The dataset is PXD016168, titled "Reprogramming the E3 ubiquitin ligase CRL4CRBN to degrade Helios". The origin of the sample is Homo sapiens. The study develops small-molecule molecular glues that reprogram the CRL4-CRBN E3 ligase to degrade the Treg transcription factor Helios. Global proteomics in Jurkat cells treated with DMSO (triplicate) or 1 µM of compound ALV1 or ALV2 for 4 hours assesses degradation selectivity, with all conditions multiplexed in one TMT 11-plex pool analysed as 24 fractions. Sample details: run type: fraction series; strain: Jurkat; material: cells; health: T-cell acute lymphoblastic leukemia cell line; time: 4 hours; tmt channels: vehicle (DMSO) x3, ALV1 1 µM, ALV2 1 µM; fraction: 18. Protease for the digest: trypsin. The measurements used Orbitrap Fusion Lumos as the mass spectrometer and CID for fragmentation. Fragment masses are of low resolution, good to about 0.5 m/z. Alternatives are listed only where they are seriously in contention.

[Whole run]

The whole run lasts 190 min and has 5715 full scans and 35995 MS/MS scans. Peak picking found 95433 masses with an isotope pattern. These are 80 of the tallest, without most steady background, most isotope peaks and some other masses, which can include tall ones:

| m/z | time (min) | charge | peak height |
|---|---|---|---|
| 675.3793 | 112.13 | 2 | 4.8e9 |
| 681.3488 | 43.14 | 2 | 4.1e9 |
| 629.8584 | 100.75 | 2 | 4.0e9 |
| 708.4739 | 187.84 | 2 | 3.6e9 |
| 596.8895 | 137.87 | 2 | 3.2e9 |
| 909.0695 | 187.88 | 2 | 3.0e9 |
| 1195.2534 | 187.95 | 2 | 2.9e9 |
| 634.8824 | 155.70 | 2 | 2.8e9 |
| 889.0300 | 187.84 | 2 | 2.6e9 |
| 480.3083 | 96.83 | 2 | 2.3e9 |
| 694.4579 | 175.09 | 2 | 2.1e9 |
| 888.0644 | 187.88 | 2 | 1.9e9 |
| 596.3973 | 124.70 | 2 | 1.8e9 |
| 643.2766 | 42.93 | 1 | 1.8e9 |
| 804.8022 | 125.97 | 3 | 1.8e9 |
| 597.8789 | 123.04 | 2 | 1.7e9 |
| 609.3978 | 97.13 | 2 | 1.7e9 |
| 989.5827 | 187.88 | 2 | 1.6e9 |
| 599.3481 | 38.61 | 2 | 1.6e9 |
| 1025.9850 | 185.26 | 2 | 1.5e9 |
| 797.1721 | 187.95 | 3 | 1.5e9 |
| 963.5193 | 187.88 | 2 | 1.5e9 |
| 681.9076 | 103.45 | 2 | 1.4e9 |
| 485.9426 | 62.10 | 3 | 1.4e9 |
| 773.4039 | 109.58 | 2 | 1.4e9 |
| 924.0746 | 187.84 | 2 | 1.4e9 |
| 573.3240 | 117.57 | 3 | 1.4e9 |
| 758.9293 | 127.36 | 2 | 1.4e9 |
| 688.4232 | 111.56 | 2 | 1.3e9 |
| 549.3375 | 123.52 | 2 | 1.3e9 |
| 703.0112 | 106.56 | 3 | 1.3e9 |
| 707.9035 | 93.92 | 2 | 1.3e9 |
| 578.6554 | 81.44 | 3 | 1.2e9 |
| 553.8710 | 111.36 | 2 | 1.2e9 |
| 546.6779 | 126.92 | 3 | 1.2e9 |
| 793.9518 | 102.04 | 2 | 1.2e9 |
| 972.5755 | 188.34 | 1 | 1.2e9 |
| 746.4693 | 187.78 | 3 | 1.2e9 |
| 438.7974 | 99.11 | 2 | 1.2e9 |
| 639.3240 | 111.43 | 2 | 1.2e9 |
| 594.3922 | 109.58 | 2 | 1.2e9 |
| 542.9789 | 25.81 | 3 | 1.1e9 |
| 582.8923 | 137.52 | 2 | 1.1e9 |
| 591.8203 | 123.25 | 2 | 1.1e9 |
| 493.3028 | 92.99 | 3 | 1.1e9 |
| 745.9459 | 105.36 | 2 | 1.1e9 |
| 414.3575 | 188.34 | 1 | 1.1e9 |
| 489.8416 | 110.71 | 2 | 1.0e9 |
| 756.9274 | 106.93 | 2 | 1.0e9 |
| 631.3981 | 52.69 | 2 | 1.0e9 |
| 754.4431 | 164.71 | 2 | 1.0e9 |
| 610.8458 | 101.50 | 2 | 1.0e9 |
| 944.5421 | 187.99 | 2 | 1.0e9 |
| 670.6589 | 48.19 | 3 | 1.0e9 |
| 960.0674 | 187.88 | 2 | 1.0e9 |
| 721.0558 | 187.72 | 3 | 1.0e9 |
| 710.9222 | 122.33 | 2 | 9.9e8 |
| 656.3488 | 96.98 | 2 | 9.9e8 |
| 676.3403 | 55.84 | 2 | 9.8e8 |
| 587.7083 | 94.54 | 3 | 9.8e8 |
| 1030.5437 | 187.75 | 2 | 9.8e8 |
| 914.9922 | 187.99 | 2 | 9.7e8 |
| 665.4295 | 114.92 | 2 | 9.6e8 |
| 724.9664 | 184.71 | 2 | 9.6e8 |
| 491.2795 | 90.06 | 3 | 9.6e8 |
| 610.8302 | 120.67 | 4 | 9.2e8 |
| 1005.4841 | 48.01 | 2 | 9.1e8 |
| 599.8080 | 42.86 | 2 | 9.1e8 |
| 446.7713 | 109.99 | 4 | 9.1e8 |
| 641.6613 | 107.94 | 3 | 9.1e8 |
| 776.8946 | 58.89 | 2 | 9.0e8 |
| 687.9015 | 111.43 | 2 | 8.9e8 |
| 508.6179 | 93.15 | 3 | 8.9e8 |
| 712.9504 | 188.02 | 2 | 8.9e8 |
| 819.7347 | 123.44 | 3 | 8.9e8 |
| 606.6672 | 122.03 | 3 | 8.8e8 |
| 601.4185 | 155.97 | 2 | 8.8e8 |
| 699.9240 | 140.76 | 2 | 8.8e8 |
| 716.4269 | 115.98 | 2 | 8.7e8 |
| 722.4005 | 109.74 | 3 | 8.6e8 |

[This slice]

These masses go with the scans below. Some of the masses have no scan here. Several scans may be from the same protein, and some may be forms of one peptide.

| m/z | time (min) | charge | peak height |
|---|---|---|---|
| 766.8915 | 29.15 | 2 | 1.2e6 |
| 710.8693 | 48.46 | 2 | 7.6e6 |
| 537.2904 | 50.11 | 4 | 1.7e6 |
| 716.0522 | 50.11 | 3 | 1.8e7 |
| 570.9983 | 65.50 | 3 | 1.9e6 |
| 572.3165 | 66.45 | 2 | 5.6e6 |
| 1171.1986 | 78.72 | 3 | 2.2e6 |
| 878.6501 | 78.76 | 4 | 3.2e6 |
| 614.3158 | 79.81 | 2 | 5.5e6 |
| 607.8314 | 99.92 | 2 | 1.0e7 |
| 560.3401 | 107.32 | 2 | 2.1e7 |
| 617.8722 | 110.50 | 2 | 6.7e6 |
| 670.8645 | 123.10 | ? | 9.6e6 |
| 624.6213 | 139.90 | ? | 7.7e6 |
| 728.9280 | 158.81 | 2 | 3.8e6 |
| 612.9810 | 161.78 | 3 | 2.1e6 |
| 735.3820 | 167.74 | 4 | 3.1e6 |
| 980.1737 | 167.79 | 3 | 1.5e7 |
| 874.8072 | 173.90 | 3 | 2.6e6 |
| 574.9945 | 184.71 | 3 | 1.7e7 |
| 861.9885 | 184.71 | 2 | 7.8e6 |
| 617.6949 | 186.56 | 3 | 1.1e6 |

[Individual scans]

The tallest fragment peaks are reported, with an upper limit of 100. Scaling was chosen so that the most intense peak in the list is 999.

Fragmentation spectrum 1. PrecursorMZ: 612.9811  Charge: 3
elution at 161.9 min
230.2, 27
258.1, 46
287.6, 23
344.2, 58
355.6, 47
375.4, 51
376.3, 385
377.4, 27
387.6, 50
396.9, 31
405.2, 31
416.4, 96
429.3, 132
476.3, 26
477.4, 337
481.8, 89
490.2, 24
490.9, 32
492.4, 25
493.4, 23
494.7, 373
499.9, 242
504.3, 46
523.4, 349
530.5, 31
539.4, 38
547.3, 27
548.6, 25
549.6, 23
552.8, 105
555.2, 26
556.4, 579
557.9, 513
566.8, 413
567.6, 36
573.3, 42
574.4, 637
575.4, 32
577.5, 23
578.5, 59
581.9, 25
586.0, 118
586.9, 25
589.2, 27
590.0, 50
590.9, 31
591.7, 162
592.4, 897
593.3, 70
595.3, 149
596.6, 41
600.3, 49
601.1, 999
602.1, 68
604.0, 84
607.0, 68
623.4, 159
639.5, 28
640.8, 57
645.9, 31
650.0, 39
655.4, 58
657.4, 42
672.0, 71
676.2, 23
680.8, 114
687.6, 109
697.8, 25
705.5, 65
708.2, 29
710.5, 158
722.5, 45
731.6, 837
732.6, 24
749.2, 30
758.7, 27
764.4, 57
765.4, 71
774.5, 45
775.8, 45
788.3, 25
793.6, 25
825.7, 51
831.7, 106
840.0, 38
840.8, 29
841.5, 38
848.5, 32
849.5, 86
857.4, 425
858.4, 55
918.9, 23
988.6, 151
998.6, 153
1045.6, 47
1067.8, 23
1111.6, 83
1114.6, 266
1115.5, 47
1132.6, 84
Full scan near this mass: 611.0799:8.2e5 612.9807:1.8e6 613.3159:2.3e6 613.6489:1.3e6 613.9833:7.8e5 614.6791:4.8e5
Sequence: [TMT6plex]-DM[Oxidation]FAFMGSLDTK[TMT6plex] (near certain, 99%)
Protein: BRISC and BRCA1-A complex member 1 (BABAM1, Q9NWV8)
Fragment annotation:
376.3,y(1)+
377.4,y(1)+ isotope
416.4,y(6)-H2O++
429.3,b(5)++
477.4,y(2)+
481.8,y(7)-H2O++
490.9,y(7)++
494.7,b(6)++
523.4,b(7)++
557.9,b(8)-H2O++
566.8,b(8)++
574.4,y(3)-H2O+
592.4,y(3)+
593.3,y(3)+ isotope
623.4,b(9)++
680.8,b(10)++
687.6,y(4)-H2O+
705.5,y(4)+
710.5,b(4)+
731.6,b(11)++
774.5,y(5)-H2O+
849.5,y(6)+
857.4,b(5)+
858.4,b(5)+ isotope
988.6,b(6)+
1045.6,b(7)+
1114.6,b(8)-H2O+
1115.5,b(8)-H2O+ isotope
1132.6,b(8)+

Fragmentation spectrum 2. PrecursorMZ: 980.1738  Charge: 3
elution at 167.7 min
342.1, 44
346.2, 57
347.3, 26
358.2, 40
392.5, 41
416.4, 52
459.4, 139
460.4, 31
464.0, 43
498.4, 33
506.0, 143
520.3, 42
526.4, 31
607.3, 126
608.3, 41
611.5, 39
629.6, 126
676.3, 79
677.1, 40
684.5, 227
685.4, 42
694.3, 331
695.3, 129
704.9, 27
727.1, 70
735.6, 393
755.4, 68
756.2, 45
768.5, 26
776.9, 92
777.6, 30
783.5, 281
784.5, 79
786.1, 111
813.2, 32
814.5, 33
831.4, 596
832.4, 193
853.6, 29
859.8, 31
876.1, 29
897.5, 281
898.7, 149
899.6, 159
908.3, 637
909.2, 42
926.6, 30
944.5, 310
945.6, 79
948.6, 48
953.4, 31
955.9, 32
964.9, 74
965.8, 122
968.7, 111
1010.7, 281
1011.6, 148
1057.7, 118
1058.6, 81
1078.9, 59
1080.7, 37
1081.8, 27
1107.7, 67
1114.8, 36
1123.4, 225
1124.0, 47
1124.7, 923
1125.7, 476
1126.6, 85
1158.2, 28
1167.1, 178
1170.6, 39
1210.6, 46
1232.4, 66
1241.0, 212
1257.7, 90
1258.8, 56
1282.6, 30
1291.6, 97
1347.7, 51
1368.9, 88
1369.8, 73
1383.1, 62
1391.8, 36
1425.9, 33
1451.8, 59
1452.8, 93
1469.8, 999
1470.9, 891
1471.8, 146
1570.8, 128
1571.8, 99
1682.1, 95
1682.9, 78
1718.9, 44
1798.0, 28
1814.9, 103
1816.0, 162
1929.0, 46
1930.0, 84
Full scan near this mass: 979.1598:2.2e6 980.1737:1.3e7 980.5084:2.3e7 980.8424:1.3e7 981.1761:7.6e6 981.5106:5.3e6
Sequence: [TMT6plex]-QTPQVNINPFTPDSLLLHSSGQC[Carbamidomethyl]R (near certain, 99%)
Protein: Wee1-like protein kinase (WEE1, P30291)
Fragment annotation:
358.2,b(1)+
416.4,y(7)++
459.4,b(2)+
460.4,b(2)+ isotope
506.0,b(7)++
520.3,y(4)+
607.3,y(5)+
608.3,y(5)+ isotope
629.6,y(11)++
676.3,y(6)-H2O+
684.5,b(4)+
685.4,b(4)+ isotope
694.3,y(6)+
695.3,y(6)+ isotope
735.6,y(13)++
776.9,y(14)-H2O++
783.5,b(5)+
784.5,b(5)+ isotope
786.1,y(14)++
831.4,y(7)+
832.4,y(7)+ isotope
876.1,b(14)-H2O++
897.5,b(6)+
898.7,b(6)+ isotope
908.3,y(16)++
944.5,y(8)+
945.6,y(8)+ isotope
1010.7,b(7)+
1011.6,b(7)+ isotope
1057.7,y(9)+
1058.6,y(9)+ isotope
1107.7,b(8)-NH3+
1123.4,b(18)++
1124.7,b(8)+
1125.7,b(8)+ isotope
1167.1,b(19)++
1170.6,y(10)+
1241.0,y(22)++
1257.7,y(11)+
1258.8,y(11)+ isotope
1291.6,y(23)++
1368.9,b(10)+
1369.8,b(10)+ isotope
1452.8,y(13)-NH3+ or b(11)-NH3+
1469.8,b(11)+ or y(13)+
1570.8,y(14)+
1571.8,y(14)+ isotope
1814.9,y(16)+
1929.0,y(17)+

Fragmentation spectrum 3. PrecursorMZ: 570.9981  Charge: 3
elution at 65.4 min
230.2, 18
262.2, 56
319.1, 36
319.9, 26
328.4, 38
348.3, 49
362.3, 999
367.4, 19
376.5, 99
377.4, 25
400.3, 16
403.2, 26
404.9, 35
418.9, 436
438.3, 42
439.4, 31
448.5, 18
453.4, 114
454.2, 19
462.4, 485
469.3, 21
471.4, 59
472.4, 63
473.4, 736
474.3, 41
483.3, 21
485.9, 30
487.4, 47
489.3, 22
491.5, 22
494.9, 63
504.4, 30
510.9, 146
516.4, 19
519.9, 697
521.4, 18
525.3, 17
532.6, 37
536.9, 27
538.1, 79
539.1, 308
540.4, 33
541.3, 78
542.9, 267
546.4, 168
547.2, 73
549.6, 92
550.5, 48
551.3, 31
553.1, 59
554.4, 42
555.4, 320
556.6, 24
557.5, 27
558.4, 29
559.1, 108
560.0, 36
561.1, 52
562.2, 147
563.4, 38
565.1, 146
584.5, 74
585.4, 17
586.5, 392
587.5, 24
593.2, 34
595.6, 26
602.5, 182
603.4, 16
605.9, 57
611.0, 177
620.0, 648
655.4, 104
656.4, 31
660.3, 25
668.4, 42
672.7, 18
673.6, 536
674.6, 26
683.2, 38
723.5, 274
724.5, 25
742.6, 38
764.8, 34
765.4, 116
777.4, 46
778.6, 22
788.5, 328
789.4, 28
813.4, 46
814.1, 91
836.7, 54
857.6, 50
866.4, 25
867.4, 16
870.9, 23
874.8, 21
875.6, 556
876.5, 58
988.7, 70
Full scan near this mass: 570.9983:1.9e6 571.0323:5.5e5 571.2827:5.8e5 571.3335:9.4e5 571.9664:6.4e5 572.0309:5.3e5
Sequence: [TMT6plex]-GISVHISN[Deamidated]AEPK[TMT6plex] (near certain, 99%)
Protein: TAR DNA-binding protein 43 (TARDBP, Q13148)
Fragment annotation:
362.3,b(5)++
376.5,y(1)+
377.4,y(1)+ isotope
400.3,b(2)+
418.9,b(6)++
453.4,b(7)-H2O++
462.4,b(7)++
473.4,y(2)+
474.3,y(2)+ isotope
487.4,b(3)+
494.9,y(7)++
510.9,b(8)-H2O++
519.9,b(8)++
546.4,b(9)-H2O++
555.4,b(9)++
565.1,prec-H2O+++
584.5,y(3)-H2O+
585.4,y(3)-H2O+ isotope
586.5,b(4)+
587.5,b(4)+ isotope
602.5,y(3)+
603.4,y(3)+ isotope
611.0,b(10)-H2O++
620.0,b(10)++
655.4,y(4)-H2O+
656.4,y(4)-H2O+ isotope
668.4,b(11)++
673.6,y(4)+
674.6,y(4)+ isotope
723.5,b(5)+
724.5,b(5)+ isotope
788.5,y(5)+
789.4,y(5)+ isotope
836.7,b(6)+
875.6,y(6)+
876.5,y(6)+ isotope
988.7,y(7)+

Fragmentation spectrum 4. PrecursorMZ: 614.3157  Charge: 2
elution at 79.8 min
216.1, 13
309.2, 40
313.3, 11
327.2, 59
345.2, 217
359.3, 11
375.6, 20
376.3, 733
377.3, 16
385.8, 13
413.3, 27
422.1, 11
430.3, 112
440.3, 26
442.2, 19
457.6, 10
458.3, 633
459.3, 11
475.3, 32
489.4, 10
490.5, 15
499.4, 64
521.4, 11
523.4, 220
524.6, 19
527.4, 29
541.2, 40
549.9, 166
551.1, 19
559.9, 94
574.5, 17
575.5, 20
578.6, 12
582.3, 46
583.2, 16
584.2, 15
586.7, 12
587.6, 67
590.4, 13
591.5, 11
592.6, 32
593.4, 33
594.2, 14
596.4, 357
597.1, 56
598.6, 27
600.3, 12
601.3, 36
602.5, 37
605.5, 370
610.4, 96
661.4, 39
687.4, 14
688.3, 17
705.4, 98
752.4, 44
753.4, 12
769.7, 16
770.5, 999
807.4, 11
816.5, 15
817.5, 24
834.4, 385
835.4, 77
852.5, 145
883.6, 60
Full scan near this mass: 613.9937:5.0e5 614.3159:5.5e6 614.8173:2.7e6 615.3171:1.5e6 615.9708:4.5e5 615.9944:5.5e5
Sequence: [Acetyl]-STNIC[Carbamidomethyl]SFK[TMT6plex] (near certain, 99%)
Protein: Protein FAM72A (FAM72A, Q5TYM5) (or a close relative)
Fragment annotation:
327.2,b(3)-H2O+
345.2,b(3)+
376.3,y(1)+
377.3,y(1)+ isotope
430.3,a(4)+
440.3,b(4)-H2O+
458.3,b(4)+
459.3,b(4)+ isotope
499.4,y(6)++
523.4,y(2)+
524.6,y(2)+ isotope
549.9,y(7)++
593.4,y(3)-NH3+
594.2,y(3)-NH3+ isotope
601.3,b(5)-NH3+
605.5,prec-H2O++
610.4,y(3)+
705.4,b(6)+
752.4,y(4)-H2O+
770.5,y(4)+
834.4,b(7)-H2O+
852.5,b(7)+
883.6,y(5)+

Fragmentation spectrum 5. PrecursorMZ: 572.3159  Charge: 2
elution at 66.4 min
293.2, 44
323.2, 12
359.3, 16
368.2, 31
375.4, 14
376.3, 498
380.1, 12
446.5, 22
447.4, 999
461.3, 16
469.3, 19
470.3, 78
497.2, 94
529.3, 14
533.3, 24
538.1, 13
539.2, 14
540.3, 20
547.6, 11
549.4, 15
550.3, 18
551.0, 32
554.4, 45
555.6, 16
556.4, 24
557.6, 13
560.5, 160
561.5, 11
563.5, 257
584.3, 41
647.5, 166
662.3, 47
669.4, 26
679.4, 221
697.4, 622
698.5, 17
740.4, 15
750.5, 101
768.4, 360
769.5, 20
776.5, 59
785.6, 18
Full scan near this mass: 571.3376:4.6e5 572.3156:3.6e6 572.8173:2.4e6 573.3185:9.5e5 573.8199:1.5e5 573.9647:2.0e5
Sequence: GFYESLAK[TMT6plex] (near certain, 99%)
Protein: Pleckstrin homology domain-containing family A member 1 (PLEKHA1, Q9HB21)
Fragment annotation:
368.2,b(3)+
376.3,y(1)+
447.4,y(2)+
470.3,y(6)++
497.2,b(4)+
560.5,y(3)+
561.5,y(3)+ isotope
563.5,prec-H2O++
584.3,b(5)+
647.5,y(4)+
669.4,a(6)+
679.4,b(6)-H2O+
697.4,b(6)+
698.5,b(6)+ isotope
750.5,b(7)-H2O+
768.4,b(7)+
769.5,b(7)+ isotope
776.5,y(5)+

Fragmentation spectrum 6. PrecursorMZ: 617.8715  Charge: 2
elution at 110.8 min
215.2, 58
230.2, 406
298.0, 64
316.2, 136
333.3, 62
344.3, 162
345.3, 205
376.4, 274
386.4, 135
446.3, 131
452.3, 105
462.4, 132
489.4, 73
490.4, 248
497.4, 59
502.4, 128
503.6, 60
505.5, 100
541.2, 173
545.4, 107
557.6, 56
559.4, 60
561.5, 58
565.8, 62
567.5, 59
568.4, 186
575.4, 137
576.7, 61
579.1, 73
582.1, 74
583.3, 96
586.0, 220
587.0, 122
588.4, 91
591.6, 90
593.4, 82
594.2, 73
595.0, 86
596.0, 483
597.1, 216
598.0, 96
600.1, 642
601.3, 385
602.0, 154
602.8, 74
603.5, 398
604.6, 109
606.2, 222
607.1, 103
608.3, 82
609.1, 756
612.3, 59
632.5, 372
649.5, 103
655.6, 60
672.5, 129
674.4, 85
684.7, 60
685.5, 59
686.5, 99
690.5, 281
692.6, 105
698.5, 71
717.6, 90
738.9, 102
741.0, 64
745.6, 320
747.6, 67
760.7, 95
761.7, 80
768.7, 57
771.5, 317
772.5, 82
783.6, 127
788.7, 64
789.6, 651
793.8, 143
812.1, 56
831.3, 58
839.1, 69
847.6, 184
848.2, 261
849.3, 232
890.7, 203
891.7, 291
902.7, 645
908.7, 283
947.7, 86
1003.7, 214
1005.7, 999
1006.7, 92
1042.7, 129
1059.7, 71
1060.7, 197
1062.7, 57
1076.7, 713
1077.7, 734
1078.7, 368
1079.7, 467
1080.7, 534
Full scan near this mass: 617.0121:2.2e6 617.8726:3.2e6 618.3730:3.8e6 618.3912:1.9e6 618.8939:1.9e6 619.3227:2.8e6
Sequence: [TMT6plex]-PYLSVITGR (near certain, 99%)
Protein: NEDD4-binding protein 2 (N4BP2, Q86UW6)
Fragment annotation:
215.2,y(2)-NH3+
333.3,y(3)+
446.3,y(4)+
462.4,a(2)+
490.4,b(2)+
545.4,y(5)+
575.4,a(3)+
603.5,b(3)+
604.6,b(3)+ isotope
609.1,prec-H2O++
632.5,y(6)+
672.5,b(4)-H2O+
690.5,b(4)+
745.6,y(7)+
771.5,b(5)-H2O+
772.5,b(5)-H2O+ isotope
789.6,b(5)+
902.7,b(6)+
908.7,y(8)+
1003.7,b(7)+
1042.7,b(8)-H2O+
1060.7,b(8)+

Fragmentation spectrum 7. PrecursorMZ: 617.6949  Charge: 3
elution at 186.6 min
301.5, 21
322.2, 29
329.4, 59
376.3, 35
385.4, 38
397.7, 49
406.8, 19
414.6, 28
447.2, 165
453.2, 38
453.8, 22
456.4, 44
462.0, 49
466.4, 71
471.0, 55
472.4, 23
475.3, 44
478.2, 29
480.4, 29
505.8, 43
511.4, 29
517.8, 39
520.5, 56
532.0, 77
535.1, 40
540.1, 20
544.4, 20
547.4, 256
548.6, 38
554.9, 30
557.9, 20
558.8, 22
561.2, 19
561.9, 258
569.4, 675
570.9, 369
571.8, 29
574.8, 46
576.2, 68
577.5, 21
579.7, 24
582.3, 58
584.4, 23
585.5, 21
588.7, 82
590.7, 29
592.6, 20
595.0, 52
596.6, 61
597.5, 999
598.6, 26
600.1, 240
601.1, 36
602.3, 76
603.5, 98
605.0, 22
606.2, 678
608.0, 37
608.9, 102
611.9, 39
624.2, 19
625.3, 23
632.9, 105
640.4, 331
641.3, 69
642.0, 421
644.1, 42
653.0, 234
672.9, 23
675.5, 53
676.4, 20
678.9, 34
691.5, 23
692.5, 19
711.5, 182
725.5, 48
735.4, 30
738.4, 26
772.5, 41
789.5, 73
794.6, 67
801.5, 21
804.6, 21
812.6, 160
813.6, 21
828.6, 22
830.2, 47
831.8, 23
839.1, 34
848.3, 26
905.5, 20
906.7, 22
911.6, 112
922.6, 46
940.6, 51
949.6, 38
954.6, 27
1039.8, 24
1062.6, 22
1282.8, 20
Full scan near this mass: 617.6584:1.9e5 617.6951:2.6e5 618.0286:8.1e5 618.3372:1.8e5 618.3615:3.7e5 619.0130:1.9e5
Sequence: [TMT6plex]-VPWLSVQTAAPSPLR (near certain, 99%)
Protein: Chondroitin sulfate synthase 2 (CHPF, Q8IZ52)
Fragment annotation:
329.4,b(1)+
385.4,y(3)+
472.4,y(4)+
561.9,b(8)-H2O++
569.4,y(5)+
570.9,b(8)++
584.4,a(3)+
597.5,b(9)-H2O++
606.2,b(9)++
632.9,b(10)-H2O++
640.4,y(6)+
641.3,y(6)+ isotope
642.0,b(10)++
711.5,y(7)+
725.5,b(4)+
812.6,b(5)+ or y(8)+
911.6,b(6)+
940.6,y(9)+
1282.8,b(10)+

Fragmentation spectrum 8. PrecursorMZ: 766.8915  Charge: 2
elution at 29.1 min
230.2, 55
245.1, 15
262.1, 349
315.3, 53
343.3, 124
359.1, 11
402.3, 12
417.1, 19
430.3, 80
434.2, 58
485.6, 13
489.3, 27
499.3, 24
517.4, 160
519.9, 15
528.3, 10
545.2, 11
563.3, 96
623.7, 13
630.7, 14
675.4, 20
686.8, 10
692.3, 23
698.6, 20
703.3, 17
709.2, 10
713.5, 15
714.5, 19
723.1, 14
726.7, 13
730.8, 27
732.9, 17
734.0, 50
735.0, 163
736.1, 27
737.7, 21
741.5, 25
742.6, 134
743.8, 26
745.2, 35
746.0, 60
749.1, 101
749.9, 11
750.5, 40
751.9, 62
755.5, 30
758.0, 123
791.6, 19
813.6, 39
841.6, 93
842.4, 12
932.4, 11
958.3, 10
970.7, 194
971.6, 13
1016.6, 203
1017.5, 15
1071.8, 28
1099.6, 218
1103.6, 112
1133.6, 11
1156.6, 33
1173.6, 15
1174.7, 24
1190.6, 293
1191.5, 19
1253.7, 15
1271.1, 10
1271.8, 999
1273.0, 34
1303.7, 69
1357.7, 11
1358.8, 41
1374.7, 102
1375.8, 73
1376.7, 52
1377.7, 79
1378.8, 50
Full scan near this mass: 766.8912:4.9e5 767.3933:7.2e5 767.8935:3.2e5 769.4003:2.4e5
Sequence: [TMT6plex]-ISSPQVEEGDSR (near certain, 99%)
Protein: Wee1-like protein kinase (WEE1, P30291)
Fragment annotation:
262.1,y(2)+
315.3,a(1)+
343.3,b(1)+
430.3,b(2)+
434.2,y(4)+
489.3,a(3)+
499.3,b(3)-H2O+
517.4,b(3)+
563.3,y(5)+
675.4,y(6)-NH3+
692.3,y(6)+
742.6,b(5)+
758.0,prec-H2O++
813.6,a(6)+
841.6,b(6)+
842.4,b(6)+ isotope
970.7,b(7)+
971.6,b(7)+ isotope
1016.6,y(9)+
1017.5,y(9)+ isotope
1099.6,b(8)+
1103.6,y(10)+
1156.6,b(9)+
1190.6,y(11)+
1191.5,y(11)+ isotope
1271.8,b(10)+
1358.8,b(11)+

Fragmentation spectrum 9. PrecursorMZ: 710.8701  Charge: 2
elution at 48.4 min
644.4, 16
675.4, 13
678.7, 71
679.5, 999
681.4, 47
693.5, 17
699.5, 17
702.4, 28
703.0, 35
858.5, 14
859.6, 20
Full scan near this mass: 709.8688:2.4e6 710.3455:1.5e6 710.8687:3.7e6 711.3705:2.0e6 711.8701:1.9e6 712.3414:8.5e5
Sequence: [TMT6plex]-EQELEM[Oxidation]LQR (toss-up, 60%); or anything else (toss-up, 40%)
Protein: Splicing factor Cactin (CACTIN, Q8WUQ7), if the peptide is right
Fragment annotation: none made

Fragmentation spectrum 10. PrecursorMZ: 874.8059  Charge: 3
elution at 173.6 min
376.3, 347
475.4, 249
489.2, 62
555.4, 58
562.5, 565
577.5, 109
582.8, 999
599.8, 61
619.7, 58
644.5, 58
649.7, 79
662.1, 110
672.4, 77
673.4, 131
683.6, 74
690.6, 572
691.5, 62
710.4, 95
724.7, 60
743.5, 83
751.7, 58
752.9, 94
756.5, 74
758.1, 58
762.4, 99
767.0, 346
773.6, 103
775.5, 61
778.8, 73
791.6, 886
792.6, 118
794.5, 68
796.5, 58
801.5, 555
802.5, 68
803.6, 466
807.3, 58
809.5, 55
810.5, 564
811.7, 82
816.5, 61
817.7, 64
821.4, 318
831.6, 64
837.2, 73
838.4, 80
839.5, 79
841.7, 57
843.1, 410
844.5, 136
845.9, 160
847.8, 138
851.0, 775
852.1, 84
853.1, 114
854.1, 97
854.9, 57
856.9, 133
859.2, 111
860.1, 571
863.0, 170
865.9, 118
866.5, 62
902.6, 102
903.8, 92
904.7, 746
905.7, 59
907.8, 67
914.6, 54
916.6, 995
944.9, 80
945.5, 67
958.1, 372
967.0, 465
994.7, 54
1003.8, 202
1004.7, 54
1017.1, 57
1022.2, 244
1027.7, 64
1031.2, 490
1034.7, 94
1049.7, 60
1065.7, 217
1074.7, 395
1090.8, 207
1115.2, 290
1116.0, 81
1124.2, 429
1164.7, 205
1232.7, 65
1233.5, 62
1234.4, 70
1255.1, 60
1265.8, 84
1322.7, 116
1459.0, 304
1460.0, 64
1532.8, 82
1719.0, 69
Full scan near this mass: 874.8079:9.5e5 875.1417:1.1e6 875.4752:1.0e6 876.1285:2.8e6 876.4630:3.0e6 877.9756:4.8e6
Sequence: [TMT6plex]-REEEEFN[Deamidated]TGPLSVLTQSVK[TMT6plex] (near certain, 98%)
Protein: Small nuclear ribonucleoprotein Sm D2 (SNRPD2, P62316)
Fragment annotation:
376.3,y(1)+
475.4,y(2)+
562.5,y(3)+
582.8,b(7)++
644.5,b(3)+
662.1,b(9)++
673.4,y(4)-NH3+
690.6,y(4)+
691.5,y(4)+ isotope
710.4,b(10)++
756.5,b(4)-NH3+
767.0,b(11)++
773.6,b(4)+ or y(5)-H2O+
791.6,y(5)+
792.6,y(5)+ isotope
801.5,b(12)-H2O++
810.5,b(12)++
860.1,b(13)++
902.6,b(5)+
904.7,y(6)+
905.7,y(6)+ isotope
916.6,b(14)++
958.1,b(15)-H2O++
967.0,b(15)++
1003.8,y(7)+
1004.7,y(7)+ isotope
1022.2,b(16)-H2O++
1031.2,b(16)++
1049.7,b(6)+
1065.7,b(17)-H2O++
1074.7,b(17)++
1090.8,y(8)+
1115.2,b(18)-H2O++
1124.2,b(18)++
1164.7,b(7)+
1265.8,b(8)+
1322.7,b(9)+
1459.0,y(12)+
1460.0,y(12)+ isotope
1532.8,b(11)+
1719.0,b(13)+

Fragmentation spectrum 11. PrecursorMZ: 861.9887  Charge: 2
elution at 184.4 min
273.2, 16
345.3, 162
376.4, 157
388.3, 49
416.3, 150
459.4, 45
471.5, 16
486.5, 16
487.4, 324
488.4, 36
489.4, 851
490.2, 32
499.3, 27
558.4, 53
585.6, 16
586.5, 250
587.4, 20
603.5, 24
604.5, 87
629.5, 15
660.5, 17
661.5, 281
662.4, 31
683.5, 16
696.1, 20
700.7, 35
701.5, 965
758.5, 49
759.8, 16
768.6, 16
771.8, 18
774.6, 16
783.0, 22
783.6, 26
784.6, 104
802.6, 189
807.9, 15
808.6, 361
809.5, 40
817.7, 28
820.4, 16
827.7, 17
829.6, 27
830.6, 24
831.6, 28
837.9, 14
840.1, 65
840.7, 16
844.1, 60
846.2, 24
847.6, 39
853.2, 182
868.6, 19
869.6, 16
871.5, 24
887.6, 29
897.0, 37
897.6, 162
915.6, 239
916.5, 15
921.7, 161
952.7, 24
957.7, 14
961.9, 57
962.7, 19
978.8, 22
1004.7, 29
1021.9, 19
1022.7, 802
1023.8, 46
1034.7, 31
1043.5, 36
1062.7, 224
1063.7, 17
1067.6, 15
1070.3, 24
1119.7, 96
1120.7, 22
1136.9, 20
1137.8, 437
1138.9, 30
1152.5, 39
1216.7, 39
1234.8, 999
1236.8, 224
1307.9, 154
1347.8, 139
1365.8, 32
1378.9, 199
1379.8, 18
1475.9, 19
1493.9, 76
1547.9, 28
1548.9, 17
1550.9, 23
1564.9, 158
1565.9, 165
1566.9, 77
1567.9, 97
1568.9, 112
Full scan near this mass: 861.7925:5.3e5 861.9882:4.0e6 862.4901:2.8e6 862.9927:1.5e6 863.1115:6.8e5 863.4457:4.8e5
Sequence: [TMT6plex]-DAAVDTLFGDLK[TMT6plex] (near certain, 99%)
Protein: Nuclear prelamin A recognition factor (NARF, Q9UHQ1)
Fragment annotation:
345.3,b(1)+
376.4,y(1)+
388.3,a(2)+
416.3,b(2)+
459.4,a(3)+
487.4,b(3)+
488.4,b(3)+ isotope
489.4,y(2)+
558.4,a(4)+
586.5,b(4)+
604.5,y(3)+
661.5,y(4)+
662.4,y(4)+ isotope
701.5,b(5)+
784.6,b(6)-H2O+
802.6,b(6)+
808.6,y(5)+
809.5,y(5)+ isotope
853.2,prec-H2O++
887.6,a(7)+
897.6,b(7)-H2O+
915.6,b(7)+
916.5,b(7)+ isotope
921.7,y(6)+
1004.7,y(7)-H2O+
1022.7,y(7)+
1023.8,y(7)+ isotope
1034.7,a(8)+
1062.7,b(8)+
1063.7,b(8)+ isotope
1119.7,b(9)+
1137.8,y(8)+
1138.9,y(8)+ isotope
1216.7,b(10)-H2O+
1234.8,b(10)+
1236.8,y(9)+
1307.9,y(10)+
1347.8,b(11)+
1378.9,y(11)+
1379.8,y(11)+ isotope

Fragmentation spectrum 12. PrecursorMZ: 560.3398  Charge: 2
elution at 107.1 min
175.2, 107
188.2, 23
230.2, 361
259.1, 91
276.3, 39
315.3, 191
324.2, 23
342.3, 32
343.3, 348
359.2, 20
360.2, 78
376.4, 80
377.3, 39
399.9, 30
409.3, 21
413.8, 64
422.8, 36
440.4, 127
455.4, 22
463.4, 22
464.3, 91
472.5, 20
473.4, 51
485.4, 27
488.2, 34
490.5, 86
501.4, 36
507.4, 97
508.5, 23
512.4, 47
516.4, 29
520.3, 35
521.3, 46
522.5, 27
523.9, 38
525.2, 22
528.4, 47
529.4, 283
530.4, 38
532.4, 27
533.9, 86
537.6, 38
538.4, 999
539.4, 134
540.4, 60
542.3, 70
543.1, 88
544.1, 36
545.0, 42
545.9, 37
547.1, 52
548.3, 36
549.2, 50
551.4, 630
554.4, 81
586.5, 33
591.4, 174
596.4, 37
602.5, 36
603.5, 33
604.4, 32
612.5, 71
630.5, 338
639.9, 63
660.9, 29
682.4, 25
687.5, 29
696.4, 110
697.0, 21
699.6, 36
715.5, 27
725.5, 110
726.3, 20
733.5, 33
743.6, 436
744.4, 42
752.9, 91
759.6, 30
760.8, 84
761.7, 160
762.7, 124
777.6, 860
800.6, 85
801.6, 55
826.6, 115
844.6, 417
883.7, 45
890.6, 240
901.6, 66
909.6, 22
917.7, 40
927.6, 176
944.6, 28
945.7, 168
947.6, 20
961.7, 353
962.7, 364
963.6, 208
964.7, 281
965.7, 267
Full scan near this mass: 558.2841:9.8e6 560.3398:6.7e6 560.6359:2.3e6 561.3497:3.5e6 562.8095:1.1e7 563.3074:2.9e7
Sequence: [TMT6plex]-LWTLTTR (near certain, 99%)
Protein: Leucine--tRNA ligase, mitochondrial (LARS2, Q15031)
Fragment annotation:
175.2,y(1)+
259.1,y(2)-NH3+
276.3,y(2)+
315.3,a(1)+
343.3,b(1)+
360.2,y(3)-NH3+
377.3,y(3)+
473.4,y(4)-NH3+
490.5,y(4)+
501.4,a(2)+
529.4,b(2)+
530.4,b(2)+ isotope
551.4,prec-H2O++
591.4,y(5)+
602.5,a(3)+
612.5,b(3)-H2O+
630.5,b(3)+
725.5,b(4)-H2O+
726.3,b(4)-H2O+ isotope
743.6,b(4)+
744.4,b(4)+ isotope
759.6,y(6)-H2O+
777.6,y(6)+
826.6,b(5)-H2O+
844.6,b(5)+
927.6,b(6)-H2O+
945.7,b(6)+

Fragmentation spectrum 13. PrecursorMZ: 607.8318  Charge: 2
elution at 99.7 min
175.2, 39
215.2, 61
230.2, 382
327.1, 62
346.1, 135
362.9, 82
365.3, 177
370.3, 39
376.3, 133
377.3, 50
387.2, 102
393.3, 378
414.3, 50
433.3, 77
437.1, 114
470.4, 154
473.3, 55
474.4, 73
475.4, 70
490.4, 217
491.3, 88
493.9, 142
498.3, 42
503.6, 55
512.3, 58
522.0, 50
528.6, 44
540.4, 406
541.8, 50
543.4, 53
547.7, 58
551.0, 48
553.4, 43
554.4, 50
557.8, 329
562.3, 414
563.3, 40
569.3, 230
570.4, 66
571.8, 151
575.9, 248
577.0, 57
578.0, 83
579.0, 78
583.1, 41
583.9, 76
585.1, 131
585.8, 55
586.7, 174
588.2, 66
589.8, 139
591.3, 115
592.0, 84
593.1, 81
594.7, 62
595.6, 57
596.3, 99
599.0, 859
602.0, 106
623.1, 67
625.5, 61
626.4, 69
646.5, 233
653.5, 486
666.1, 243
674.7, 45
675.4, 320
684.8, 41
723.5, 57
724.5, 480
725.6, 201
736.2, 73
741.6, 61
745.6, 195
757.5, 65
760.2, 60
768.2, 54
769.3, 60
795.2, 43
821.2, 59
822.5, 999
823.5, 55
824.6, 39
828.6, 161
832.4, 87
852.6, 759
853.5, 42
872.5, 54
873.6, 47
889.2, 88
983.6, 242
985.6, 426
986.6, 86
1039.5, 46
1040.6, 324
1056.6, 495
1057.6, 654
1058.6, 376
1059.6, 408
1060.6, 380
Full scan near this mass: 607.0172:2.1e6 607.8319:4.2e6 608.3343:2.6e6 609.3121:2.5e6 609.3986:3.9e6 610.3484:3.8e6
Sequence: [TMT6plex]-YFLAQMGR (near certain, 99%)
Protein: Leucine-rich repeat-containing protein 14 (LRRC14, Q15048)
Fragment annotation:
175.2,y(1)+
215.2,y(2)-NH3+
346.1,y(3)-NH3+
365.3,a(1)+
393.3,b(1)+
473.3,y(4)-H2O+
474.4,y(4)-NH3+
512.3,a(2)+
540.4,b(2)+
562.3,y(5)+
563.3,y(5)+ isotope
599.0,prec-H2O++
625.5,a(3)+
653.5,b(3)+
675.4,y(6)+
724.5,b(4)+
725.6,b(4)+ isotope
822.5,y(7)+
823.5,y(7)+ isotope
852.6,b(5)+
853.5,b(5)+ isotope
983.6,b(6)+
1040.6,b(7)+

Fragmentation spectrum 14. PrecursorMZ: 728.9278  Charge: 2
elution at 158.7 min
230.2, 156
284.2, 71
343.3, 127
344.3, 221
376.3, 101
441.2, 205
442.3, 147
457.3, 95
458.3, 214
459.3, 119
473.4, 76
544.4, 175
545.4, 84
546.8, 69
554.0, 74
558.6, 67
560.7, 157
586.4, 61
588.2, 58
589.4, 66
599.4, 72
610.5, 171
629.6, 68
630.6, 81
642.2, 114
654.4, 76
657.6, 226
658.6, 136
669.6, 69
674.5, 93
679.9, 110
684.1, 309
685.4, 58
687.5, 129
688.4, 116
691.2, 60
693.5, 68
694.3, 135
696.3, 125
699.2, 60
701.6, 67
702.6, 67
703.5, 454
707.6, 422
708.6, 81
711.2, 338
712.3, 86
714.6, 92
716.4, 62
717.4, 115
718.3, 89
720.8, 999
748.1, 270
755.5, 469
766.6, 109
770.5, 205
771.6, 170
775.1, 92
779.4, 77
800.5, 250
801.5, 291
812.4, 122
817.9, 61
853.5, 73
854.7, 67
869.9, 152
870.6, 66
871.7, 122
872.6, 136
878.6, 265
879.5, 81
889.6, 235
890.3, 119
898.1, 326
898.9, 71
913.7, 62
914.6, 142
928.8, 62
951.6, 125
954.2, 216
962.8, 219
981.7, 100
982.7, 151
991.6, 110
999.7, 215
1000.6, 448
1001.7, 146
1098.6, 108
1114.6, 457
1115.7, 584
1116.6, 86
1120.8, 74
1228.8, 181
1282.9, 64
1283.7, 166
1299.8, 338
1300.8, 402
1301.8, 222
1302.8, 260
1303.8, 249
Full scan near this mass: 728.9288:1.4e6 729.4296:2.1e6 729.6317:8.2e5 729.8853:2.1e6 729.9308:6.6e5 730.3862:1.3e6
Sequence: [TMT6plex]-LNSILTQPWR (near certain, 99%)
Protein: Protein virilizer homolog (VIRMA, Q69YN4)
Fragment annotation:
343.3,b(1)+ or y(2)-H2O+
344.3,y(2)-NH3+ or y(5)++
457.3,b(2)+ or y(7)++
458.3,y(3)+
544.4,b(3)+
545.4,b(3)+ isotope
586.4,y(4)+
629.6,a(4)+
657.6,b(4)+
687.5,y(5)+
720.8,prec-NH3++
770.5,b(5)+
800.5,y(6)+
853.5,b(6)-H2O+
871.7,b(6)+
913.7,y(7)+
981.7,b(7)-H2O+
982.7,b(7)-NH3+ or y(8)-H2O+
999.7,b(7)+
1000.6,y(8)+
1001.7,y(8)+ isotope
1114.6,y(9)+
1282.9,b(9)+

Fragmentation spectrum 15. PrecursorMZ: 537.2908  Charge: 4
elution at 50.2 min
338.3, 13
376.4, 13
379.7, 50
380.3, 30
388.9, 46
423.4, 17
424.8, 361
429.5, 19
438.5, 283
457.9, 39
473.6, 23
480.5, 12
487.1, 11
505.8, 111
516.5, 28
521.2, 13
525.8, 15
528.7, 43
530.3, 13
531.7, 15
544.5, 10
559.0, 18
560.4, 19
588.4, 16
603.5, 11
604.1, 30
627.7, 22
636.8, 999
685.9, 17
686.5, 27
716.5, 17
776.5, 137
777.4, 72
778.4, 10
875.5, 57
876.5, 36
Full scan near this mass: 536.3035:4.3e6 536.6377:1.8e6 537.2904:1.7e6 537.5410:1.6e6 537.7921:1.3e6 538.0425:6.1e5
Sequence: [TMT6plex]-DGSASEVPSELSERPK[TMT6plex] (near certain, 99%)
Protein: Small integral membrane protein 26 (SMIM26, A0A096LP01)
Fragment annotation:
424.8,y(9)+++
438.5,b(7)++
457.9,y(10)+++
636.8,y(9)++
776.5,b(6)+
777.4,b(6)+ isotope
875.5,b(7)+
876.5,b(7)+ isotope

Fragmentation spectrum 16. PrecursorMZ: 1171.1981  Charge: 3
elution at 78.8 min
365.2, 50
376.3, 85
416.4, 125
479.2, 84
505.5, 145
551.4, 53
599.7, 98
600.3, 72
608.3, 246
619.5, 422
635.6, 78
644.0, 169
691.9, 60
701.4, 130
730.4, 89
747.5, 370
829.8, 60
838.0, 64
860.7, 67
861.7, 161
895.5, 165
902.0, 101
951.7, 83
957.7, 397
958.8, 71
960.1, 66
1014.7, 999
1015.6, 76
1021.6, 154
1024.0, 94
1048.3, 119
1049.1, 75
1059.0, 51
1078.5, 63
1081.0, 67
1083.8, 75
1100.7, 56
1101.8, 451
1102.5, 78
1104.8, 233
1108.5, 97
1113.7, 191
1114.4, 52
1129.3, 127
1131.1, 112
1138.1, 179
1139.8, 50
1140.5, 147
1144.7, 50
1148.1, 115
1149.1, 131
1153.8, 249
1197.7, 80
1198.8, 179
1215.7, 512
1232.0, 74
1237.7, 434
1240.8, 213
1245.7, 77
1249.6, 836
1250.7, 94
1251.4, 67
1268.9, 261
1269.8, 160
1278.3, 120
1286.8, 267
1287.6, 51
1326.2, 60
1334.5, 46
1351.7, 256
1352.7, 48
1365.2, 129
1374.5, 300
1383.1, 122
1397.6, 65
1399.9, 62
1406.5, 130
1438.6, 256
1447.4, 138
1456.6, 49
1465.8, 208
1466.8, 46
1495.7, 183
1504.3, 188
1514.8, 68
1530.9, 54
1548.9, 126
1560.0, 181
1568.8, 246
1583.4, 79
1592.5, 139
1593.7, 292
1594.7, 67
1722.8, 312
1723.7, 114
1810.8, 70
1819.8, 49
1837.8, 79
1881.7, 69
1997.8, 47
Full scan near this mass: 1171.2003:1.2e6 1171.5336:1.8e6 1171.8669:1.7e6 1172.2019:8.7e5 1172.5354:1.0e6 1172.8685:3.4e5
Sequence: [TMT6plex]-VSPSTC[Carbamidomethyl]C[Carbamidomethyl]SENNQEDC[Carbamidomethyl]DLANSGPLQNEK[TMT6plex] (near certain, 99%)
Protein: NEDD4-binding protein 2 (N4BP2, Q86UW6)
Fragment annotation:
376.3,y(1)+
416.4,b(2)+
505.5,y(2)+
551.4,y(8)++
600.3,b(4)+
619.5,y(3)+
644.0,y(10)++
701.4,b(5)+
747.5,y(4)+
838.0,y(13)++
860.7,y(5)+
895.5,y(14)++
957.7,y(6)+
958.8,y(6)+ isotope
960.1,y(15)++
1014.7,y(7)+
1015.6,y(7)+ isotope
1021.6,b(7)+
1024.0,y(16)++
1081.0,y(17)++
1083.8,y(8)-H2O+
1101.8,y(8)+
1104.8,b(17)-H2O++
1108.5,b(8)+
1113.7,b(17)++
1129.3,y(18)-H2O++
1138.1,y(18)++
1149.1,b(18)++
1198.8,y(9)-NH3+
1215.7,y(9)+
1237.7,b(9)+
1240.8,b(20)-H2O++
1249.6,b(20)++
1278.3,b(21)++
1286.8,y(10)+
1287.6,y(10)+ isotope
1326.2,y(21)++
1351.7,b(10)+
1352.7,b(10)+ isotope
1374.5,b(23)-H2O++
1383.1,b(23)++
1399.9,y(11)+
1406.5,y(22)++
1447.4,b(24)++
1456.6,y(23)++
1465.8,b(11)+
1466.8,b(11)+ isotope
1504.3,b(25)++
1514.8,y(12)+
1548.9,y(25)++
1560.0,b(26)-H2O++
1568.8,b(26)++
1583.4,y(26)-H2O++
1592.5,y(26)++
1593.7,b(12)+
1594.7,b(12)+ isotope
1722.8,b(13)+
1723.7,b(13)+ isotope
1819.8,b(14)-H2O+
1837.8,b(14)+
1997.8,b(15)+

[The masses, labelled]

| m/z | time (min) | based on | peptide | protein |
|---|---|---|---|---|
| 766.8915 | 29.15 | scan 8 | [TMT6plex]-ISSPQVEEGDSR | WEE1 |
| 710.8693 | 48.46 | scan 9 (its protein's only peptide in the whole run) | [TMT6plex]-EQELEM[Oxidation]LQR (uncertain) | CACTIN, if the peptide is right (rests on one peptide) |
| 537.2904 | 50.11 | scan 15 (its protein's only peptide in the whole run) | [TMT6plex]-DGSASEVPSELSERPK[TMT6plex] | SMIM26 (rests on one peptide) |
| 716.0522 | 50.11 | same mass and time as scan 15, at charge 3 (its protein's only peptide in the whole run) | [TMT6plex]-DGSASEVPSELSERPK[TMT6plex] | SMIM26 (rests on one peptide) |
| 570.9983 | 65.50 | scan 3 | [TMT6plex]-GISVHISN[Deamidated]AEPK[TMT6plex] | TARDBP |
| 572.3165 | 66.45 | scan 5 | GFYESLAK[TMT6plex] | PLEKHA1 |
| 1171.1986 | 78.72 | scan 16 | [TMT6plex]-VSPSTC[Carbamidomethyl]C[Carbamidomethyl]SENNQEDC[Carbamidomethyl]DLANSGPLQNEK[TMT6plex] | N4BP2 |
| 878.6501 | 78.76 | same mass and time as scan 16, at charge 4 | [TMT6plex]-VSPSTC[Carbamidomethyl]C[Carbamidomethyl]SENNQEDC[Carbamidomethyl]DLANSGPLQNEK[TMT6plex] | N4BP2 |
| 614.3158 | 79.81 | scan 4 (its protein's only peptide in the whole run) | [Acetyl]-STNIC[Carbamidomethyl]SFK[TMT6plex] | FAM72A (or a close relative) (rests on one peptide) |
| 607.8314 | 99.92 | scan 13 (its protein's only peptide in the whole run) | [TMT6plex]-YFLAQMGR | LRRC14 (rests on one peptide) |
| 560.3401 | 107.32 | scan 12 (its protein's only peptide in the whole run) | [TMT6plex]-LWTLTTR | LARS2 (rests on one peptide) |
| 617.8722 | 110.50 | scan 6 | [TMT6plex]-PYLSVITGR | N4BP2 |
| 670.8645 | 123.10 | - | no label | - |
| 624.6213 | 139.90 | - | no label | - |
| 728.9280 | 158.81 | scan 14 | [TMT6plex]-LNSILTQPWR | VIRMA |
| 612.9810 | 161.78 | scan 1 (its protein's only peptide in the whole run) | [TMT6plex]-DM[Oxidation]FAFMGSLDTK[TMT6plex] | BABAM1 (rests on one peptide) |
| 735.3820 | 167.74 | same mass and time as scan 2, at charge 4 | [TMT6plex]-QTPQVNINPFTPDSLLLHSSGQC[Carbamidomethyl]R | WEE1 |
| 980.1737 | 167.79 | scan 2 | [TMT6plex]-QTPQVNINPFTPDSLLLHSSGQC[Carbamidomethyl]R | WEE1 |
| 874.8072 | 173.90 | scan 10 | [TMT6plex]-REEEEFN[Deamidated]TGPLSVLTQSVK[TMT6plex] | SNRPD2 |
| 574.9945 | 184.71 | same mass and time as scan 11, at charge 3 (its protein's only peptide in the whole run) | [TMT6plex]-DAAVDTLFGDLK[TMT6plex] | NARF (rests on one peptide) |
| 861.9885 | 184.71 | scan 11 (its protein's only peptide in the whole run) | [TMT6plex]-DAAVDTLFGDLK[TMT6plex] | NARF (rests on one peptide) |
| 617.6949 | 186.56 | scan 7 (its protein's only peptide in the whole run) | [TMT6plex]-VPWLSVQTAAPSPLR | CHPF (rests on one peptide) |

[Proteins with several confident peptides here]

- Scans 2 and 8: 2 peptides of Wee1-like protein kinase (WEE1, P30291). These scans cover residues 229-252 and 470-481 of its 646 residues.
- Scans 6 and 16: 2 peptides of NEDD4-binding protein 2 (N4BP2, Q86UW6). These scans cover residues 723-749 and 1723-1731 of its 1770 residues.